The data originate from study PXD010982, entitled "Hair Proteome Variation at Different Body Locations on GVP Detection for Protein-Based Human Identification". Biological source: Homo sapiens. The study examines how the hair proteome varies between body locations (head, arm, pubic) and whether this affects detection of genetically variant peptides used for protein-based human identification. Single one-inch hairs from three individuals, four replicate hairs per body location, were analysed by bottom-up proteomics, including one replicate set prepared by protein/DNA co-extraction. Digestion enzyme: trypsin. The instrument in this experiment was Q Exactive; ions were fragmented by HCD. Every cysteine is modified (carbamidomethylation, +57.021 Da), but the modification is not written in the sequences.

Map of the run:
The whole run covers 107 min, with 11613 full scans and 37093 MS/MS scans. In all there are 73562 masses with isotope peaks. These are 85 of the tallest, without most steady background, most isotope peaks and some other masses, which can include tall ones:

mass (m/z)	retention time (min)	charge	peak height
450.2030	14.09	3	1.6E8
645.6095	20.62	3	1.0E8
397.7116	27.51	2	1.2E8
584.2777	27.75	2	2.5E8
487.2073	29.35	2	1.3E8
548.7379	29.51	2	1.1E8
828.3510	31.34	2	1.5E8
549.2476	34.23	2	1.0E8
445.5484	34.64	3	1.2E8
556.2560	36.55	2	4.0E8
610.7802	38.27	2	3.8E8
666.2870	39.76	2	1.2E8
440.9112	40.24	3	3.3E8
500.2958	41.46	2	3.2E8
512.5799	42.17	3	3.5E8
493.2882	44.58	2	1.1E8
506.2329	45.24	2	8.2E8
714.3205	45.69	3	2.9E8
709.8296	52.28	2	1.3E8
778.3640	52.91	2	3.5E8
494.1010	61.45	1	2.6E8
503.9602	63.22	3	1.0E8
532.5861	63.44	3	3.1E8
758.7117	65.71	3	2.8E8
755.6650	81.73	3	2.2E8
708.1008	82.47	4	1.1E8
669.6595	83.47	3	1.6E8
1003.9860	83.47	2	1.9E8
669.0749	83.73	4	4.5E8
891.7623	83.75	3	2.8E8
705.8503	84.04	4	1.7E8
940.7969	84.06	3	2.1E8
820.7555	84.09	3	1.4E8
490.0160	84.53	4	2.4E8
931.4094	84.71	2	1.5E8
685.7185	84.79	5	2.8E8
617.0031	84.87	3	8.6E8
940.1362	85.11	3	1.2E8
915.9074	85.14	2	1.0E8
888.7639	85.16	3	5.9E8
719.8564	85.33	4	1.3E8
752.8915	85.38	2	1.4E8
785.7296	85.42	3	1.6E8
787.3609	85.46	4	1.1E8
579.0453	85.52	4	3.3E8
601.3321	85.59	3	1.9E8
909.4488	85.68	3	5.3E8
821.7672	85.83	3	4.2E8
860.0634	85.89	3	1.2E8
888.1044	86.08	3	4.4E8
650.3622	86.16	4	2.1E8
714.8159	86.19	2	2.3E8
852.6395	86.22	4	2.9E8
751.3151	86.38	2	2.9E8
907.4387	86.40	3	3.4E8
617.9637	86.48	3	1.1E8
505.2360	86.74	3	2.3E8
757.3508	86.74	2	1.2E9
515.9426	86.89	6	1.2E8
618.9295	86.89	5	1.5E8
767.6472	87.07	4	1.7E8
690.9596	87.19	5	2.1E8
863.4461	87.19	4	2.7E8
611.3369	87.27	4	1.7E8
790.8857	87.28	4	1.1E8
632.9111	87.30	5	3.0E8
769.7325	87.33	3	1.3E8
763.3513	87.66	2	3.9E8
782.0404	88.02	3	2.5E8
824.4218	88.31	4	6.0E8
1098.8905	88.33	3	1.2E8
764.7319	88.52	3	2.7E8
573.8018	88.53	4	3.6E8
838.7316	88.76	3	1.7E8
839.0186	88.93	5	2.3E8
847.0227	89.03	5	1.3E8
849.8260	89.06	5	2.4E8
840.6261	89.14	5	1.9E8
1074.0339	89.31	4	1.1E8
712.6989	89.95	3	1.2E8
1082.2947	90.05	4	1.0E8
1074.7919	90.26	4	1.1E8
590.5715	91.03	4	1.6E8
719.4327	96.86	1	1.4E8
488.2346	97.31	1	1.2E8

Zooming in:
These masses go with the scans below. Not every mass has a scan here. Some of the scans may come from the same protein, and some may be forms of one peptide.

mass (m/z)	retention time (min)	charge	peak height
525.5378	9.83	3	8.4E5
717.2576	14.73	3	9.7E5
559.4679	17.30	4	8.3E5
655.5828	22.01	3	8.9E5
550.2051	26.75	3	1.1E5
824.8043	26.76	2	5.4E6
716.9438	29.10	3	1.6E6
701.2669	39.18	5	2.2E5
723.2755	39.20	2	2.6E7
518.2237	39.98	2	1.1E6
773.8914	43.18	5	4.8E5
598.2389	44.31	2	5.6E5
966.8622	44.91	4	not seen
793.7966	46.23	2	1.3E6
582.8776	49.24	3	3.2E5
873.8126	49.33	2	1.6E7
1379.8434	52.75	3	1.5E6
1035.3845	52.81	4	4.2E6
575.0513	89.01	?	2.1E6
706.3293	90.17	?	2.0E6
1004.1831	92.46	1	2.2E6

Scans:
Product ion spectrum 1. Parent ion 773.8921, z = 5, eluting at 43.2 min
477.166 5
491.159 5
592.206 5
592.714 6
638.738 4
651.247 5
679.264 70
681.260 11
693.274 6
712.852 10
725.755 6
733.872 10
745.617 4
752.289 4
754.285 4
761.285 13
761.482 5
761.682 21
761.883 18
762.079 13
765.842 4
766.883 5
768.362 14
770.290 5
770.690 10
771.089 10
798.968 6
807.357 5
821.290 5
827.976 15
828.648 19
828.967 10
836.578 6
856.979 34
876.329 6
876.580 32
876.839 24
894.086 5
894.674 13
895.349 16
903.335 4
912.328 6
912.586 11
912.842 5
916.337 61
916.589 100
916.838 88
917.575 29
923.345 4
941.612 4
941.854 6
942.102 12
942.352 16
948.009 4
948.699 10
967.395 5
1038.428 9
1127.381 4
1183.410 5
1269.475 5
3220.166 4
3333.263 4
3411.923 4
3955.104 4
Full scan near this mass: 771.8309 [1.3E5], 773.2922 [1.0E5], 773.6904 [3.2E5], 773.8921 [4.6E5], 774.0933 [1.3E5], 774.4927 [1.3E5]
Candidates:
- TTCCRPSCCISSCCRPSCCISSCCKPSCCR picked at isotope +1 | 90%
Source protein: Keratin-associated protein 4-3 (KRTAP4-3, Q9BYR4) (or a close relative)
Fragment assignments: 679.264 = b5+; 856.979 = y20+++; 827.976 = y19+++; 894.674 = y21+++; 798.968 = y18+++; 592.206 = b9++; 967.395 = y7+; 1183.410 = b9+; 651.247 = y10++; 477.166 = y3-H2O+; 807.357 = y6+; 770.290 = p-NH3^5; 948.009 = y22+++; 745.617 = y17+++

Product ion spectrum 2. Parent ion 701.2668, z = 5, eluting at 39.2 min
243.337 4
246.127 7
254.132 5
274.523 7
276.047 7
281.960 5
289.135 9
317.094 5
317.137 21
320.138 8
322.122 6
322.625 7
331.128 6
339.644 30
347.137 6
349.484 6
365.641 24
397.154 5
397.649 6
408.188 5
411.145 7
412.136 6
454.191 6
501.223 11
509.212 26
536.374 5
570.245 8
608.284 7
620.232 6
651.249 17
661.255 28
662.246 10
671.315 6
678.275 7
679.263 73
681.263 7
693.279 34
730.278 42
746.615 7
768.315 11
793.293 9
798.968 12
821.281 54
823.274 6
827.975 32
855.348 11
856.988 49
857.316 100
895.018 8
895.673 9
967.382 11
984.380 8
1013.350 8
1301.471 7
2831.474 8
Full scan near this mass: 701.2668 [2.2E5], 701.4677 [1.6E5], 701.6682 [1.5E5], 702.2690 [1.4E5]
Candidates:
- CRPSCCISSCCRPSCCISSCCKPSCCR | 90%
Source protein: Keratin-associated protein 4-3 (KRTAP4-3, Q9BYR4) (or a close relative)
Fragment assignments: 857.316 = y20+++ 13C; 679.263 = y5+; 821.281 = b6+; 856.988 = y20+++; 827.975 = y19+++; 661.255 = b5+; 317.137 = b2+; 651.249 = y10++; 798.968 = y18+++; 501.223 = b4+; 967.382 = y7+; 662.246 = y5-NH3+; 793.293 = a6+; 289.135 = CK internal; 1301.471 = y10+; 411.145 = b6++; 322.122 = b5-H2O++; 331.128 = b5++

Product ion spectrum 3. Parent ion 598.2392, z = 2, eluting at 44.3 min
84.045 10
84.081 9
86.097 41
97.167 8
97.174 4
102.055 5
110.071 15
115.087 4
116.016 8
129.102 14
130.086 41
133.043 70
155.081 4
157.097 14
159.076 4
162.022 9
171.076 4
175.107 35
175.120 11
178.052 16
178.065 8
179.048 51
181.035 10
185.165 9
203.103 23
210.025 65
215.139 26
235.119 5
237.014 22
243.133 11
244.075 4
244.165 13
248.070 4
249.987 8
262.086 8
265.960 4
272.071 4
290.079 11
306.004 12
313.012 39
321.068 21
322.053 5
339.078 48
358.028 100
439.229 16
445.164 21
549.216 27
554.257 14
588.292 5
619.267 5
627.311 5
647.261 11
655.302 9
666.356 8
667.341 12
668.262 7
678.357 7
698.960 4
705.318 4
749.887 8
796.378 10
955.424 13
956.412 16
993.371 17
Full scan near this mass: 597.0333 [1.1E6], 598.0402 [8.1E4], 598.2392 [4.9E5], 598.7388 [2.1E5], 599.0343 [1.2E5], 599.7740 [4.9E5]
Candidates:
- TTCFHPICC | 98%
Source protein: Keratin-associated protein 4-3 (KRTAP4-3, Q9BYR4) (or a close relative)
Fragment assignments: 133.043 = Imm-C(cam); 179.048 = y1+; 339.078 = y2+; 86.097 = Imm-L/I; 175.107 = a2+; 549.216 = y4+; 203.103 = b2+; 321.068 = y2-H2O+; 445.164 = CFH internal; 993.371 = y7+; 110.071 = Imm-H; 647.261 = b5+; 619.267 = a5+

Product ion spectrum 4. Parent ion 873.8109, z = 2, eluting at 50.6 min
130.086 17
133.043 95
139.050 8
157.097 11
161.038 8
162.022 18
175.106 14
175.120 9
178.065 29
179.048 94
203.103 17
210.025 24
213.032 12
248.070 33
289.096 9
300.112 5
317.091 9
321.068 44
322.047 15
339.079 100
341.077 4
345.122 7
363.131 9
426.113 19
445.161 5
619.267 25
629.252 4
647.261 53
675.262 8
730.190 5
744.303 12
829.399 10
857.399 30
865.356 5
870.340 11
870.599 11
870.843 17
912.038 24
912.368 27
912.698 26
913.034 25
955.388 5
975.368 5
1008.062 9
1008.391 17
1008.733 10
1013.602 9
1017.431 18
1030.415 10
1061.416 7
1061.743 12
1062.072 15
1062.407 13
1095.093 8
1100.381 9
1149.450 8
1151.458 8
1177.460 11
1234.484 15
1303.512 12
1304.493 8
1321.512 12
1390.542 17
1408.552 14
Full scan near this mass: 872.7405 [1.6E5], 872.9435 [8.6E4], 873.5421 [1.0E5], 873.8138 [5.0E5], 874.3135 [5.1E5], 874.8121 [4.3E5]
Relative to scan 3, this peptide measures about 551.14 Da heavier. The peaks in common include scan 3's b2+, b5+, y1+ and y2+. Moved by the same mass: scan 3's y4+ to 1100.381 (y9+ here).
Candidates:
- TTCFHPICCGSSCC | 99%
Source protein: Keratin-associated protein 4-3 (KRTAP4-3, Q9BYR4) (or a close relative)
Fragment assignments: 339.079 = y2+; 133.043 = Imm-C(cam); 179.048 = y1+; 647.261 = b5+; 321.068 = y2-H2O+; 248.070 = SC internal; 857.399 = b7+; 619.267 = a5+; 426.113 = y3+; 1017.431 = b8+; 203.103 = b2+; 1390.542 = b12-H2O+; 1234.484 = b10+; 175.106 = a2+; 1408.552 = b12+; 1321.512 = b11+; 744.303 = b6+; 1303.512 = b11-H2O+; 1177.460 = b9+; 829.399 = a7+; 363.131 = b3+; 1100.381 = y9+; 675.262 = PICCGS internal; 161.038 = y1-H2O+; 345.122 = b3-H2O+; 730.190 = y6+; 629.252 = b5-H2O+

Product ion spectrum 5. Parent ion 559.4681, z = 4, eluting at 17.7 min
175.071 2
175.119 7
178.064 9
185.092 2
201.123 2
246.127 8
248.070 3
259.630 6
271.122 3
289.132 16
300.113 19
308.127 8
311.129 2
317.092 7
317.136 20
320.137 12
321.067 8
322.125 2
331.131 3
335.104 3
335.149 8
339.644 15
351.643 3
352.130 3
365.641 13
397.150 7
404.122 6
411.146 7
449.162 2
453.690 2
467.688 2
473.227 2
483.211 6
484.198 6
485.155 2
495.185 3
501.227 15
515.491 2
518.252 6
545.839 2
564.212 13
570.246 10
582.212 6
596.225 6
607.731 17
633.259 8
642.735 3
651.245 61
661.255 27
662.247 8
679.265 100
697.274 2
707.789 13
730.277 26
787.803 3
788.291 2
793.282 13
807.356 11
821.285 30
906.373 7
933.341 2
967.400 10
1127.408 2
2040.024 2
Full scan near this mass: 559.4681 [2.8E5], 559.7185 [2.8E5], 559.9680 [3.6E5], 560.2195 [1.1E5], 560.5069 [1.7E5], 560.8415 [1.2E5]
Against scan 2, this peptide measures about 1267.45 Da lighter. The peaks in common include that scan's b4+, b5+, b5++, b6+, b6++, y5+, y7+ and y10++.
Candidates:
- CRPSCCISSCCKPSCCR | 99%
Source protein: Keratin-associated protein 4-3 (KRTAP4-3, Q9BYR4) (or a close relative)
Fragment assignments: 679.265 = y5+; 651.245 = y10++; 821.285 = b6+; 661.255 = b5+; 317.136 = b2+; 300.113 = b2-NH3+; 607.731 = y9++; 289.132 = CK internal; 501.227 = b4+; 564.212 = y8++; 707.789 = y11++; 807.356 = y6+; 967.400 = y7+; 662.247 = y5-NH3+; 321.067 = CC internal; 633.259 = a5+; 335.149 = y2+; 411.146 = b6++; 175.119 = y1+; 317.092 = SSC-H2O internal; 582.212 = y4+; 484.198 = y7++; 483.211 = b4-H2O+; 787.803 = y12++; 642.735 = y10-NH3++; 495.185 = y3+; 335.104 = SSC internal; 248.070 = SC internal; 331.131 = b5++; 473.227 = a4+; 1127.408 = y8+; 322.125 = b5-H2O++; 185.092 = PS internal; 449.162 = CCK internal; 201.123 = IS internal; 467.688 = b7++; 175.071 = SS internal

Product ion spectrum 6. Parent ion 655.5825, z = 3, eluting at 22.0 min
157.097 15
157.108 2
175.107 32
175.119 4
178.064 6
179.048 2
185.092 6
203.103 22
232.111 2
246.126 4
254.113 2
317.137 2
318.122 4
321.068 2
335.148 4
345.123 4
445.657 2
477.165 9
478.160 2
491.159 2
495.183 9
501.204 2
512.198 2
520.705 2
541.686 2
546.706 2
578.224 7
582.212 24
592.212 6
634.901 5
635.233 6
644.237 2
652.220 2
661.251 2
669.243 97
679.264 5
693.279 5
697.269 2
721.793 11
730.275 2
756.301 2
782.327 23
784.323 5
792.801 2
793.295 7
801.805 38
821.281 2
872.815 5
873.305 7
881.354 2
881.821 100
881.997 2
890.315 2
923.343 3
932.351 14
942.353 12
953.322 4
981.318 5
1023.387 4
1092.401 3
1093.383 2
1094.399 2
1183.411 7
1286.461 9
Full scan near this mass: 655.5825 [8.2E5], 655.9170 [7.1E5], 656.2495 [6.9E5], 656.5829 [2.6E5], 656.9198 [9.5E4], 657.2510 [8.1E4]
Candidates:
- TTCCRPSCCISSCCR | 99%
Source protein: Keratin-associated protein 4-3 (KRTAP4-3, Q9BYR4) (or a close relative)
Fragment assignments: 881.821 = y13++; 669.243 = y5+; 801.805 = y12++; 175.107 = a2+; 582.212 = y4+; 782.327 = y6+; 203.103 = b2+; 932.351 = y14++; 942.353 = y7+; 721.793 = y11++; 1286.461 = y10+; 495.183 = y3+; 873.305 = y13-NH3++; 1183.411 = b9+; 793.295 = y12-NH3++; 635.233 = y10-NH3++; 592.212 = b9++; 185.092 = b2-H2O+; 872.815 = y13-H2O++; 679.264 = b5+; 335.148 = y2+; 318.122 = y2-NH3+; 345.123 = b3-H2O+; 175.119 = y1+; 1023.387 = b8+; 923.343 = y14-H2O++; 512.198 = b8++; 478.160 = y3-NH3+; 317.137 = y2-H2O+; 661.251 = b5-H2O+; 157.108 = y1-H2O+; 792.801 = y12-H2O++; 652.220 = y5-NH3+; 321.068 = CC internal

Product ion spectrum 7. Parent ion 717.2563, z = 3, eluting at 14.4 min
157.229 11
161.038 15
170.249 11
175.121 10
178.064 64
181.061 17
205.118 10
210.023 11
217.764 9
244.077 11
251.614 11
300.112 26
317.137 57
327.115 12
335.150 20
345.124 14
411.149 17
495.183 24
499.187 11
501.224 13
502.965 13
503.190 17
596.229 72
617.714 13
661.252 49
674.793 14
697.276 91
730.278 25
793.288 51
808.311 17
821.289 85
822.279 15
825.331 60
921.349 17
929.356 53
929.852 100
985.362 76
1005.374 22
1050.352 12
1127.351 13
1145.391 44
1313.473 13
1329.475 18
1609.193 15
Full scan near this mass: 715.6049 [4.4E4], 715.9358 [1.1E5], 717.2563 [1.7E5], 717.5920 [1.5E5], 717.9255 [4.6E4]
Candidates:
- QESCCRPSCCQTTCCR | 90%
Source protein: Keratin-associated protein 4-3 (KRTAP4-3, Q9BYR4) (or a close relative)
Fragment assignments: 697.276 = y5+; 821.289 = b6+; 985.362 = y7+; 596.229 = y4+; 825.331 = y6+; 317.137 = y2-H2O+; 1145.391 = y8+; 495.183 = y3+; 1005.374 = b8+; 335.150 = y2+; 1329.475 = y10+; 808.311 = y6-NH3+; 503.190 = b8++; 411.149 = b6++; 345.124 = PSC internal; 501.224 = CRPS internal; 175.121 = y1+

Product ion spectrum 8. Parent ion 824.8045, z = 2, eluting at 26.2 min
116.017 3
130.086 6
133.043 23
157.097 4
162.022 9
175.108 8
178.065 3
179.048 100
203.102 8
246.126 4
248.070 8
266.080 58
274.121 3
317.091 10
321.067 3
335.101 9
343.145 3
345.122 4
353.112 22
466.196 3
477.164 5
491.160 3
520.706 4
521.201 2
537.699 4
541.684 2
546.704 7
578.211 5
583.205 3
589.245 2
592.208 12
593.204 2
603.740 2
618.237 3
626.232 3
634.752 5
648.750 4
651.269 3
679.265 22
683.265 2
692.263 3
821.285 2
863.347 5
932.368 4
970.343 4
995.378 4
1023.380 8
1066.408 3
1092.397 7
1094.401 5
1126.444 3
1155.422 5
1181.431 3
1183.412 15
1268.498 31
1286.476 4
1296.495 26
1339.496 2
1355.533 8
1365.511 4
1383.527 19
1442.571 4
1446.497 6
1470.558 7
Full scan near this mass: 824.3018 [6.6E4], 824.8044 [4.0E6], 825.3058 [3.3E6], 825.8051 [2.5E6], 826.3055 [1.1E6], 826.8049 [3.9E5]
Against scan 6, the neutral mass is about 316.13 Da lighter. Recurring here: that scan's b2+, b5+, b8+, b9+ and b9++. Moved by the same mass: scan 6's y3+ to 179.048 (y1+ here), y4+ to 266.080 (y2+ here), y5+ to 353.112 (y3+ here), y6+ to 466.196 (y4+ here), y7+ to 626.232 (y5+ here).
Candidates:
- TTCCRPSCCISSC | 99%
Source protein: Keratin-associated protein 4-3 (KRTAP4-3, Q9BYR4) (or a close relative)
Fragment assignments: 179.048 = y1+; 266.080 = y2+; 1268.498 = a10+; 1296.495 = b10+; 133.043 = Imm-C(cam); 353.112 = y3+; 679.265 = b5+; 1383.527 = b11+; 1183.412 = b9+; 592.208 = b9++; 335.101 = y3-H2O+; 175.108 = a2+; 248.070 = y2-H2O+; 1023.380 = b8+; 203.102 = b2+; 1355.533 = a11+; 1470.558 = b12+; 1446.497 = y11+; 863.347 = b7+; 1155.422 = a9+; 246.126 = CI-CO internal; 970.343 = y8+; 1442.571 = a12+; 1286.476 = y10+; 1365.511 = b11-H2O+; 995.378 = a8+; 345.122 = b3-H2O+; 648.750 = b10++; 274.121 = CI internal; 692.263 = b11++; 1126.444 = y9+; 321.067 = CC internal; 626.232 = y5+; 583.205 = b9-H2O++; 651.269 = a5+; 466.196 = y4+; 618.237 = PSCCI internal; 683.265 = b11-H2O++

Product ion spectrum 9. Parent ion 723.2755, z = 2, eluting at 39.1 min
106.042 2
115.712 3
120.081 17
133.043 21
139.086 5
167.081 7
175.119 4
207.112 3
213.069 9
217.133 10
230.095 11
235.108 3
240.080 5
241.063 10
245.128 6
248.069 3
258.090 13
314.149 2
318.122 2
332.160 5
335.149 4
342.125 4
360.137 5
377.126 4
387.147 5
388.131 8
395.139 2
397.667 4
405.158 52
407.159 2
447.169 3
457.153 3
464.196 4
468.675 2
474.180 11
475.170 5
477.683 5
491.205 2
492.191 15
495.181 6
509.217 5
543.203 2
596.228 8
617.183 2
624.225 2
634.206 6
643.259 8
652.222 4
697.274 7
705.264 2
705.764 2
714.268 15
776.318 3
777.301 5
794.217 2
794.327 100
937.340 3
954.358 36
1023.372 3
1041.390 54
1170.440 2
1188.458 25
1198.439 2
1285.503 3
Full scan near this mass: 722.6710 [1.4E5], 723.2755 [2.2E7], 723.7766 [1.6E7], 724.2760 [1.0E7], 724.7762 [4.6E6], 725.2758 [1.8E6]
Candidates:
- CPFSCPTTCCR | 99%
Source protein: Keratin-associated protein 4-3 (KRTAP4-3, Q9BYR4) (or a close relative)
Fragment assignments: 794.327 = y6+; 1041.390 = y8+; 405.158 = b3+; 954.358 = y7+; 1188.458 = y9+; 133.043 = a1+; 120.081 = Imm-F; 492.191 = b4+; 714.268 = p-H2O++; 258.090 = b2+; 474.180 = b4-H2O+; 230.095 = a2+; 217.133 = PF-CO internal; 643.259 = y10++; 596.228 = y4+; 697.274 = y5+; 495.181 = y3+; 245.128 = PF internal; 634.206 = b5-H2O+; 332.160 = PFS internal; 240.080 = b2-H2O+; 777.301 = y6-NH3+; 477.683 = y7++; 387.147 = b3-H2O+; 464.196 = a4+; 377.126 = FSC-H2O internal; 652.222 = b5+; 397.667 = y6++; 175.119 = y1+; 335.149 = y2+; 776.318 = y6-H2O+; 937.340 = y7-NH3+; 248.069 = SC internal; 1285.503 = y10+; 235.108 = FS internal; 207.112 = FS-CO internal; 1023.372 = y8-H2O+; 624.225 = a5+; 314.149 = PFS-H2O internal; 1170.440 = y9-H2O+; 318.122 = y2-NH3+; 395.139 = FSC internal; 468.675 = y7-H2O++

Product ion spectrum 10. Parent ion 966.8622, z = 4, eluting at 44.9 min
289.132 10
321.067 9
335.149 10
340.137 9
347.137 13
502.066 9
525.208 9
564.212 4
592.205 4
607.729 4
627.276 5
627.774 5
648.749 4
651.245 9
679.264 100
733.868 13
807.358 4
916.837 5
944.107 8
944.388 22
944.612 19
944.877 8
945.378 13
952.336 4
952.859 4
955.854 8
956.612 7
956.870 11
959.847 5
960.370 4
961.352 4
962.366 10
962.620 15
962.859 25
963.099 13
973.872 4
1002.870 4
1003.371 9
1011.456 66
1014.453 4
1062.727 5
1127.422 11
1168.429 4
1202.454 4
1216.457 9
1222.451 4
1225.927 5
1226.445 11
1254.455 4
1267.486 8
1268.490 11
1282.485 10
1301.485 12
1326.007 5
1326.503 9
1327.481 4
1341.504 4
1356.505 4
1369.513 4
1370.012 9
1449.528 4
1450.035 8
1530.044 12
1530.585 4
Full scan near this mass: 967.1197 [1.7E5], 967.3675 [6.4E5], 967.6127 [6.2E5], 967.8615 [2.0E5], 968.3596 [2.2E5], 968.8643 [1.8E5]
Relative to scan 2, the neutral mass is about 362.12 Da heavier. Recurring here: scan 2's y10+ and y10++. Moved by the same mass, divided by the ion's charge: scan 2's b2+ to 679.264 (b5+ here), b6++ to 592.205 (b9++ here).
Candidates:
- TTCCRPSCCISSCCRPSCCISSCCKPSCCR | 90%
Source protein: Keratin-associated protein 4-3 (KRTAP4-3, Q9BYR4) (or a close relative)
Fragment assignments: 679.264 = b5+; 962.620 = p-NH3++++; 1301.485 = y10+; 1127.422 = y8+; 1282.485 = b20++; 962.366 = p-H2O++++; 335.149 = y2+; 340.137 = b5++; 651.245 = y10++; 1326.503 = b21++ 13C; 1370.012 = b22++ 13C; 1450.035 = b23++ 13C; 1225.927 = b19++; 959.847 = y15++; 1062.727 = b25+++; 1326.007 = b21++; 607.729 = y9++; 973.872 = b15++; 564.212 = y8++; 1369.513 = b22++; 1449.528 = b23++; 648.749 = b10++; 807.358 = y6+; 1341.504 = y21++; 592.205 = b9++

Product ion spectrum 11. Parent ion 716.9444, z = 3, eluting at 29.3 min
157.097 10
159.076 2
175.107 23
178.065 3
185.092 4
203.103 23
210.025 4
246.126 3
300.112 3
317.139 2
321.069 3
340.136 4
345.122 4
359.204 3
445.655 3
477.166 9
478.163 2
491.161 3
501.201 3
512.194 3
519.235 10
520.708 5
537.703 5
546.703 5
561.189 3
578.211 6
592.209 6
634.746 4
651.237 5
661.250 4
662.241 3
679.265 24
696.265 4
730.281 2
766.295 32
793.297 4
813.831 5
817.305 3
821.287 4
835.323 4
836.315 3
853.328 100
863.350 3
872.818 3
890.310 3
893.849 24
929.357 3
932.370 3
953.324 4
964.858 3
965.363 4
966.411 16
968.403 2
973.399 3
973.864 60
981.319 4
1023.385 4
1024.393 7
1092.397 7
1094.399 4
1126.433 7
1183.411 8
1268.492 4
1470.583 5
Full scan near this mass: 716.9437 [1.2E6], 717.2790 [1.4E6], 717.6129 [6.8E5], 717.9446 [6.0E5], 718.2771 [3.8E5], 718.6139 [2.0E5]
Relative to scan 6, this peptide measures about 184.09 Da heavier. Recurring here: that scan's b2+, b5+, b8+, b8++, b9+ and b9++. Shifted by that mass: that scan's y1+ to 359.204 (y3+ here), y2+ to 519.235 (y4+ here), y4+ to 766.295 (y6+ here), y5+ to 853.328 (y7+ here), y6+ to 966.411 (y8+ here).
Candidates:
- TTCCRPSCCISSCCRPS | 99%
Source protein: Keratin-associated protein 4-3 (KRTAP4-3, Q9BYR4) (or a close relative)
Fragment assignments: 853.328 = y7+; 973.864 = b15++; 766.295 = y6+; 893.849 = y14++; 679.265 = b5+; 175.107 = a2+; 203.103 = b2+; 966.411 = y8+; 519.235 = y4+; 477.166 = CCR internal; 1183.411 = b9+; 1024.393 = y16++; 1126.433 = y9+; 592.209 = b9++; 813.831 = y13++; 965.363 = b15-H2O++ 13C; 345.122 = b3-H2O+; 1023.385 = b8+; 835.323 = y7-H2O+; 661.250 = b5-H2O+; 185.092 = b2-H2O+; 340.136 = b5++; 321.069 = CC internal; 662.241 = b5-NH3+; 512.194 = b8++; 863.350 = b7+; 964.858 = b15-H2O++; 359.204 = y3+; 317.139 = CR internal

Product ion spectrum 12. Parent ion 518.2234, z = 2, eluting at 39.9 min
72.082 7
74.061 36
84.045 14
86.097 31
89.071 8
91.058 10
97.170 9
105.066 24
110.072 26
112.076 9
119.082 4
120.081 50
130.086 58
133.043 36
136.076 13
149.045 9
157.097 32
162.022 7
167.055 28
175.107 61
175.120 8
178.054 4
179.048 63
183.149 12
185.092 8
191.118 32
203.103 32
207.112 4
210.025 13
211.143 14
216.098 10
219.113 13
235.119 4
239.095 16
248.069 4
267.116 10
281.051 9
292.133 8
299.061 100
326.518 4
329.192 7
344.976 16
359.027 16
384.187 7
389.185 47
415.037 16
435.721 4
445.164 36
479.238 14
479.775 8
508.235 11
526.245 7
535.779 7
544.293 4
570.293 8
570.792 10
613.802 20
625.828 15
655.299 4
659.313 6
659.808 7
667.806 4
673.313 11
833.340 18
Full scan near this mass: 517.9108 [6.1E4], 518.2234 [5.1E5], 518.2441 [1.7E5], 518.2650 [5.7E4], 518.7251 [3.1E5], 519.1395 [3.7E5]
Relative to scan 3, the neutral mass is about 160.03 Da lighter. Recurring here: that scan's b2+ and y1+. Shifted by that mass: scan 3's y4+ to 389.185 (y3+ here), y7+ to 833.340 (y6+ here).
Candidates:
- TTCFHPIC | 99%
Source protein: Keratin-associated protein 4-3 (KRTAP4-3, Q9BYR4) (or a close relative)
Fragment assignments: 179.048 = y1+; 175.107 = a2+; 120.081 = Imm-F; 389.185 = y3+; 445.164 = CFH internal; 74.061 = a1+; 133.043 = Imm-C(cam); 203.103 = b2+; 86.097 = Imm-L/I; 110.072 = Imm-H; 833.340 = y6+; 508.235 = y4-H2O+; 673.313 = y5+; 292.133 = y2+; 185.092 = b2-H2O+; 526.245 = y4+

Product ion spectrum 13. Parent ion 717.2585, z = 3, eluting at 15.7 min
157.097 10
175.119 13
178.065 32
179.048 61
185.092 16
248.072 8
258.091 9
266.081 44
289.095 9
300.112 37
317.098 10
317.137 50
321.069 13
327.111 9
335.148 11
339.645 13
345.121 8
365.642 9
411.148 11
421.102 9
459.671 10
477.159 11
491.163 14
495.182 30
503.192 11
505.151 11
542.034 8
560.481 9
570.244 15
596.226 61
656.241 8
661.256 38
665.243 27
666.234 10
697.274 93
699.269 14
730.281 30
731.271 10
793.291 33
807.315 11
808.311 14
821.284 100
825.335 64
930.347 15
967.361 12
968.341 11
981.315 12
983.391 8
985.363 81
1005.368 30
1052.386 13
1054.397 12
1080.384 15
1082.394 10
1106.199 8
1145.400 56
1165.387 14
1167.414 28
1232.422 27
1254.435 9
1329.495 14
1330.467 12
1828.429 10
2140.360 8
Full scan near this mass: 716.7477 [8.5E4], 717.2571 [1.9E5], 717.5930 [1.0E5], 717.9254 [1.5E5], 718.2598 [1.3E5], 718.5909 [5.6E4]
Same precursor as scan 7. Shared peaks include scan 7's y2+, y3+, y4+, y5+, y6+, y7+, y8+ and y10+.
Candidates:
- QESCCRPSCCQTTCCR | 90%
Source protein: Keratin-associated protein 4-3 (KRTAP4-3, Q9BYR4) (or a close relative)
Fragment assignments: 697.274 = y5+; 985.363 = y7+; 825.335 = y6+; 596.226 = y4+; 1145.400 = y8+; 317.137 = y2-H2O+; 1005.368 = b8+; 495.182 = y3+; 665.243 = y10++; 1232.422 = y9+; 185.092 = PS internal; 1329.495 = y10+; 808.311 = y6-NH3+; 321.069 = CC internal; 175.119 = y1+; 967.361 = y7-H2O+; 505.151 = PSCC internal; 503.192 = b8++; 968.341 = y7-NH3+; 335.148 = y2+; 807.315 = y6-H2O+; 411.148 = b6++; 157.097 = PS-CO internal; 327.111 = PSC-H2O internal; 289.095 = CQ internal; 345.121 = PSC internal; 656.241 = y10-H2O++; 248.072 = SC internal

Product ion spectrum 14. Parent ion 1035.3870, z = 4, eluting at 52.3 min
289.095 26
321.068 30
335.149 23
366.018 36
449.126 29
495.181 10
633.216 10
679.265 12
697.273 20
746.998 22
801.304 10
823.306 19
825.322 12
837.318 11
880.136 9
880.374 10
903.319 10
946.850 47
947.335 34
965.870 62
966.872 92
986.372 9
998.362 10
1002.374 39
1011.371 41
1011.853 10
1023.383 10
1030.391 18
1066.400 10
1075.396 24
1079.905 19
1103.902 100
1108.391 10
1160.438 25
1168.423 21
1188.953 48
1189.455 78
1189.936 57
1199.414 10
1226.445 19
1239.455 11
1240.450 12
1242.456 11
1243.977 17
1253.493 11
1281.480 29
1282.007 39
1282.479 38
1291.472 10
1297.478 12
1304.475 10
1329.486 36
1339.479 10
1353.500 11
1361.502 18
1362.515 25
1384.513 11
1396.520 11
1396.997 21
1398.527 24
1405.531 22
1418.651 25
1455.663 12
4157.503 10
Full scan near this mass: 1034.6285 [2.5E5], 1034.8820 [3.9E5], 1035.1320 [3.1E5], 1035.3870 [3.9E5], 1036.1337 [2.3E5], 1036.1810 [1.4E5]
Candidates:
- VSSCCGSVCSDQSCGQGLGQESCCRPSCCQTTCCR picked at isotope +3 | 98%
Source protein: Keratin-associated protein 4-3 (KRTAP4-3, Q9BYR4) (or a close relative)
Fragment assignments: 1103.902 = y17++; 1189.455 = y19++ 13C; 1188.953 = y19++; 946.850 = y14++; 1011.371 = y15++; 1002.374 = y15-H2O++; 1329.486 = y10+; 449.126 = CCQ internal; 1281.480 = y21++; 1160.438 = y18++; 1075.396 = y16++; 335.149 = y2+; 697.273 = y5+; 823.306 = y12++; 1030.391 = p-NH3++++; 1361.502 = y22++; 1243.977 = y20-H2O++; 679.265 = y5-H2O+; 825.322 = y6+; 1396.520 = b13-H2O+; 837.318 = b8+; 1066.400 = y16-H2O++; 1199.414 = b11+; 495.181 = y3+; 633.216 = b6-H2O+; 903.319 = y13++

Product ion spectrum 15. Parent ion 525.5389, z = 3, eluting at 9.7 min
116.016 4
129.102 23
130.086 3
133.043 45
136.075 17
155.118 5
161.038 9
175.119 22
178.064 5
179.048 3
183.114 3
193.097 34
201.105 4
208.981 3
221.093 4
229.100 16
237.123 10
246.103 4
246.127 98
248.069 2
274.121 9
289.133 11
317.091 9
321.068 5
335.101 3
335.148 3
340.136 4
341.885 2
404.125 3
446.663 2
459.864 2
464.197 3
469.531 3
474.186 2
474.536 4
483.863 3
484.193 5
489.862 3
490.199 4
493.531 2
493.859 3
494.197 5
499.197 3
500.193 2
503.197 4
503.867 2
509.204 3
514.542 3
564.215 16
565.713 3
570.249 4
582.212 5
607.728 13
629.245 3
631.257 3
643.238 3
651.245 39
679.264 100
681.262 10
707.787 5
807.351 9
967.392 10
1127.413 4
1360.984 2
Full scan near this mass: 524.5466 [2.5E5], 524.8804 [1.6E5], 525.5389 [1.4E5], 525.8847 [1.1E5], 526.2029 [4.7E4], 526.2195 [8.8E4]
Relative to scan 5, the neutral mass is about 660.25 Da lighter. The peaks in common include that scan's y6+, y7+, y7++, y8+, y8++, y9++, y10++ and y11++.
Candidates:
- CISSCCKPSCCR | 99%
Source protein: Keratin-associated protein 4-3 (KRTAP4-3, Q9BYR4) (or a close relative)
Fragment assignments: 679.264 = y5+; 246.127 = a2+; 133.043 = a1+; 651.245 = y10++; 175.119 = y1+; 564.215 = y8++; 607.728 = y9++; 289.133 = CK internal; 967.392 = y7+; 274.121 = b2+; 807.351 = y6+; 317.091 = SSC-H2O internal; 582.212 = y4+; 484.193 = y7++; 707.787 = y11++; 321.068 = CC internal; 340.136 = y5++; 1127.413 = y8+; 335.148 = y2+; 335.101 = SSC internal; 248.069 = SC internal

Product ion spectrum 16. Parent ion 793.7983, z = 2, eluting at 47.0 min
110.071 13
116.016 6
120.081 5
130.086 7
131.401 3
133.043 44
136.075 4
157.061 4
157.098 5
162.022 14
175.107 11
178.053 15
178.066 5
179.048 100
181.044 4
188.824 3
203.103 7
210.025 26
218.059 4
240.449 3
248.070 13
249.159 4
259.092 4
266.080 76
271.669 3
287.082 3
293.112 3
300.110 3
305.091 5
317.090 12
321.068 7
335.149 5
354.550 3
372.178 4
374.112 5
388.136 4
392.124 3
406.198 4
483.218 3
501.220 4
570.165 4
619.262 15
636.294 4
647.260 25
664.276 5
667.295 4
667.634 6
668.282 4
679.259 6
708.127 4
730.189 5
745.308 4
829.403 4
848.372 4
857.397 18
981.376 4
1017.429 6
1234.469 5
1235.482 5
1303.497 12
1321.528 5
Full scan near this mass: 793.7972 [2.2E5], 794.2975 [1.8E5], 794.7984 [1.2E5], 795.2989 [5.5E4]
Relative to scan 4, the neutral mass is about 160.03 Da lighter. Shared peaks include that scan's b2+, b5+, b7+, b8+, b10+ and y1+. Moved by the same mass: that scan's y3+ to 266.080 (y2+ here), y6+ to 570.165 (y5+ here).
Candidates:
- TTCFHPICCGSSC | 99%
Source protein: Keratin-associated protein 4-3 (KRTAP4-3, Q9BYR4) (or a close relative)
Fragment assignments: 179.048 = y1+; 266.080 = y2+; 133.043 = Imm-C(cam); 647.260 = b5+; 857.397 = b7+; 619.262 = a5+; 110.071 = Imm-H; 248.070 = y2-H2O+; 1303.497 = b11-H2O+; 175.107 = a2+; 203.103 = b2+; 321.068 = CC internal; 1017.429 = b8+; 120.081 = Imm-F; 1235.482 = b10+ 13C; 305.091 = CGS internal; 730.189 = y6+; 1234.469 = b10+; 829.403 = a7+; 570.165 = y5+; 218.059 = CG internal; 392.124 = y4-H2O+; 287.082 = CGS-H2O internal

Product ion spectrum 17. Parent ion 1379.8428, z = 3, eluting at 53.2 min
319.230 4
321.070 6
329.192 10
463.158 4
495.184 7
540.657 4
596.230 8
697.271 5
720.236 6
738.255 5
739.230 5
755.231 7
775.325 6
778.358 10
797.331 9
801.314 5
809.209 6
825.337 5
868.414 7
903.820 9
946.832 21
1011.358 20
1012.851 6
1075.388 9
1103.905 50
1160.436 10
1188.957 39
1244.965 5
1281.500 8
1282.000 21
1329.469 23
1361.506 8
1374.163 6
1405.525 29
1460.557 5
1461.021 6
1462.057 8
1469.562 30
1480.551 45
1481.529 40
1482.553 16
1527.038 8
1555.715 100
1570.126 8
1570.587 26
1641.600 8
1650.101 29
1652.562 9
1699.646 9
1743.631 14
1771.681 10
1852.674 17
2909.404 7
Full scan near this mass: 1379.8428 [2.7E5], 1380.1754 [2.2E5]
Candidates:
- VSSCCGSVCSDQSCGQGLGQESCCRPSCCQTTCCR picked at isotope +2 | 75%
- VSSCCGSVCSDQSCGQ[Deamidated]GLGQESCCRPSCCQTTCCR picked at isotope +1 | 10%
Deamidation and a 13C precursor both add about 1 Da.
Source protein: Keratin-associated protein 4-3 (KRTAP4-3, Q9BYR4) (or a close relative)
Fragment assignments (top candidate): 1103.905 = y17++; 1188.957 = y19++; 1650.101 = y27++; 1329.469 = y10+; 946.832 = y14++; 1282.000 = y21++ 13C; 1011.358 = y15++; 1771.681 = y30++; 1160.436 = y18++; 1699.646 = y28++; 1075.388 = y16++; 1641.600 = y27-NH3++; 1281.500 = y21++; 596.230 = y4+; 1361.506 = y22++; 495.184 = y3+; 720.236 = b7-H2O+; 1460.557 = y24-NH3++; 738.255 = b7+; 697.271 = y5+; 825.337 = y6+

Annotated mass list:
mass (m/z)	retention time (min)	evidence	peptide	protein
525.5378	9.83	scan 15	CISSCCKPSCCR	KRTAP4-3 (or a close relative)
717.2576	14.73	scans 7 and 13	QESCCRPSCCQTTCCR	KRTAP4-3 (or a close relative)
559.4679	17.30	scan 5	CRPSCCISSCCKPSCCR	KRTAP4-3 (or a close relative)
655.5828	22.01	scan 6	TTCCRPSCCISSCCR	KRTAP4-3 (or a close relative)
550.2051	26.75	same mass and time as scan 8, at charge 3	TTCCRPSCCISSC	KRTAP4-3 (or a close relative)
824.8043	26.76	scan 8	TTCCRPSCCISSC	KRTAP4-3 (or a close relative)
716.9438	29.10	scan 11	TTCCRPSCCISSCCRPS	KRTAP4-3 (or a close relative)
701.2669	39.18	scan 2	CRPSCCISSCCRPSCCISSCCKPSCCR	KRTAP4-3 (or a close relative)
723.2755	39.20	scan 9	CPFSCPTTCCR	KRTAP4-3 (or a close relative)
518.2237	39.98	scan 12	TTCFHPIC	KRTAP4-3 (or a close relative)
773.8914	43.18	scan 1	TTCCRPSCCISSCCRPSCCISSCCKPSCCR picked at isotope +1	KRTAP4-3 (or a close relative)
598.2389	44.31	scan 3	TTCFHPICC	KRTAP4-3 (or a close relative)
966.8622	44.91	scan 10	TTCCRPSCCISSCCRPSCCISSCCKPSCCR	KRTAP4-3 (or a close relative)
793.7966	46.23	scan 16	TTCFHPICCGSSC	KRTAP4-3 (or a close relative)
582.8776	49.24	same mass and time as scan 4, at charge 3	TTCFHPICCGSSCC	KRTAP4-3 (or a close relative)
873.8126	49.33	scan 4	TTCFHPICCGSSCC	KRTAP4-3 (or a close relative)
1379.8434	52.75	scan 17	VSSCCGSVCSDQSCGQGLGQESCCRPSCCQTTCCR picked at isotope +2 (uncertain)	KRTAP4-3 (or a close relative)
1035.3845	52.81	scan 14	VSSCCGSVCSDQSCGQGLGQESCCRPSCCQTTCCR picked at isotope +3	KRTAP4-3 (or a close relative)
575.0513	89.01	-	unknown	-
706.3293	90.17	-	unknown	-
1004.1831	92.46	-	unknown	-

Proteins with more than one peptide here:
- Scans 1, 2, 3, 4, 5, 6, 7, 8, 9, 10, 11, 12, 13, 14, 15, 16 and 17: 14 peptides of Keratin-associated protein 4-3 (KRTAP4-3, Q9BYR4). These scans cover residues 2-66 and 171-195 of its 195 residues.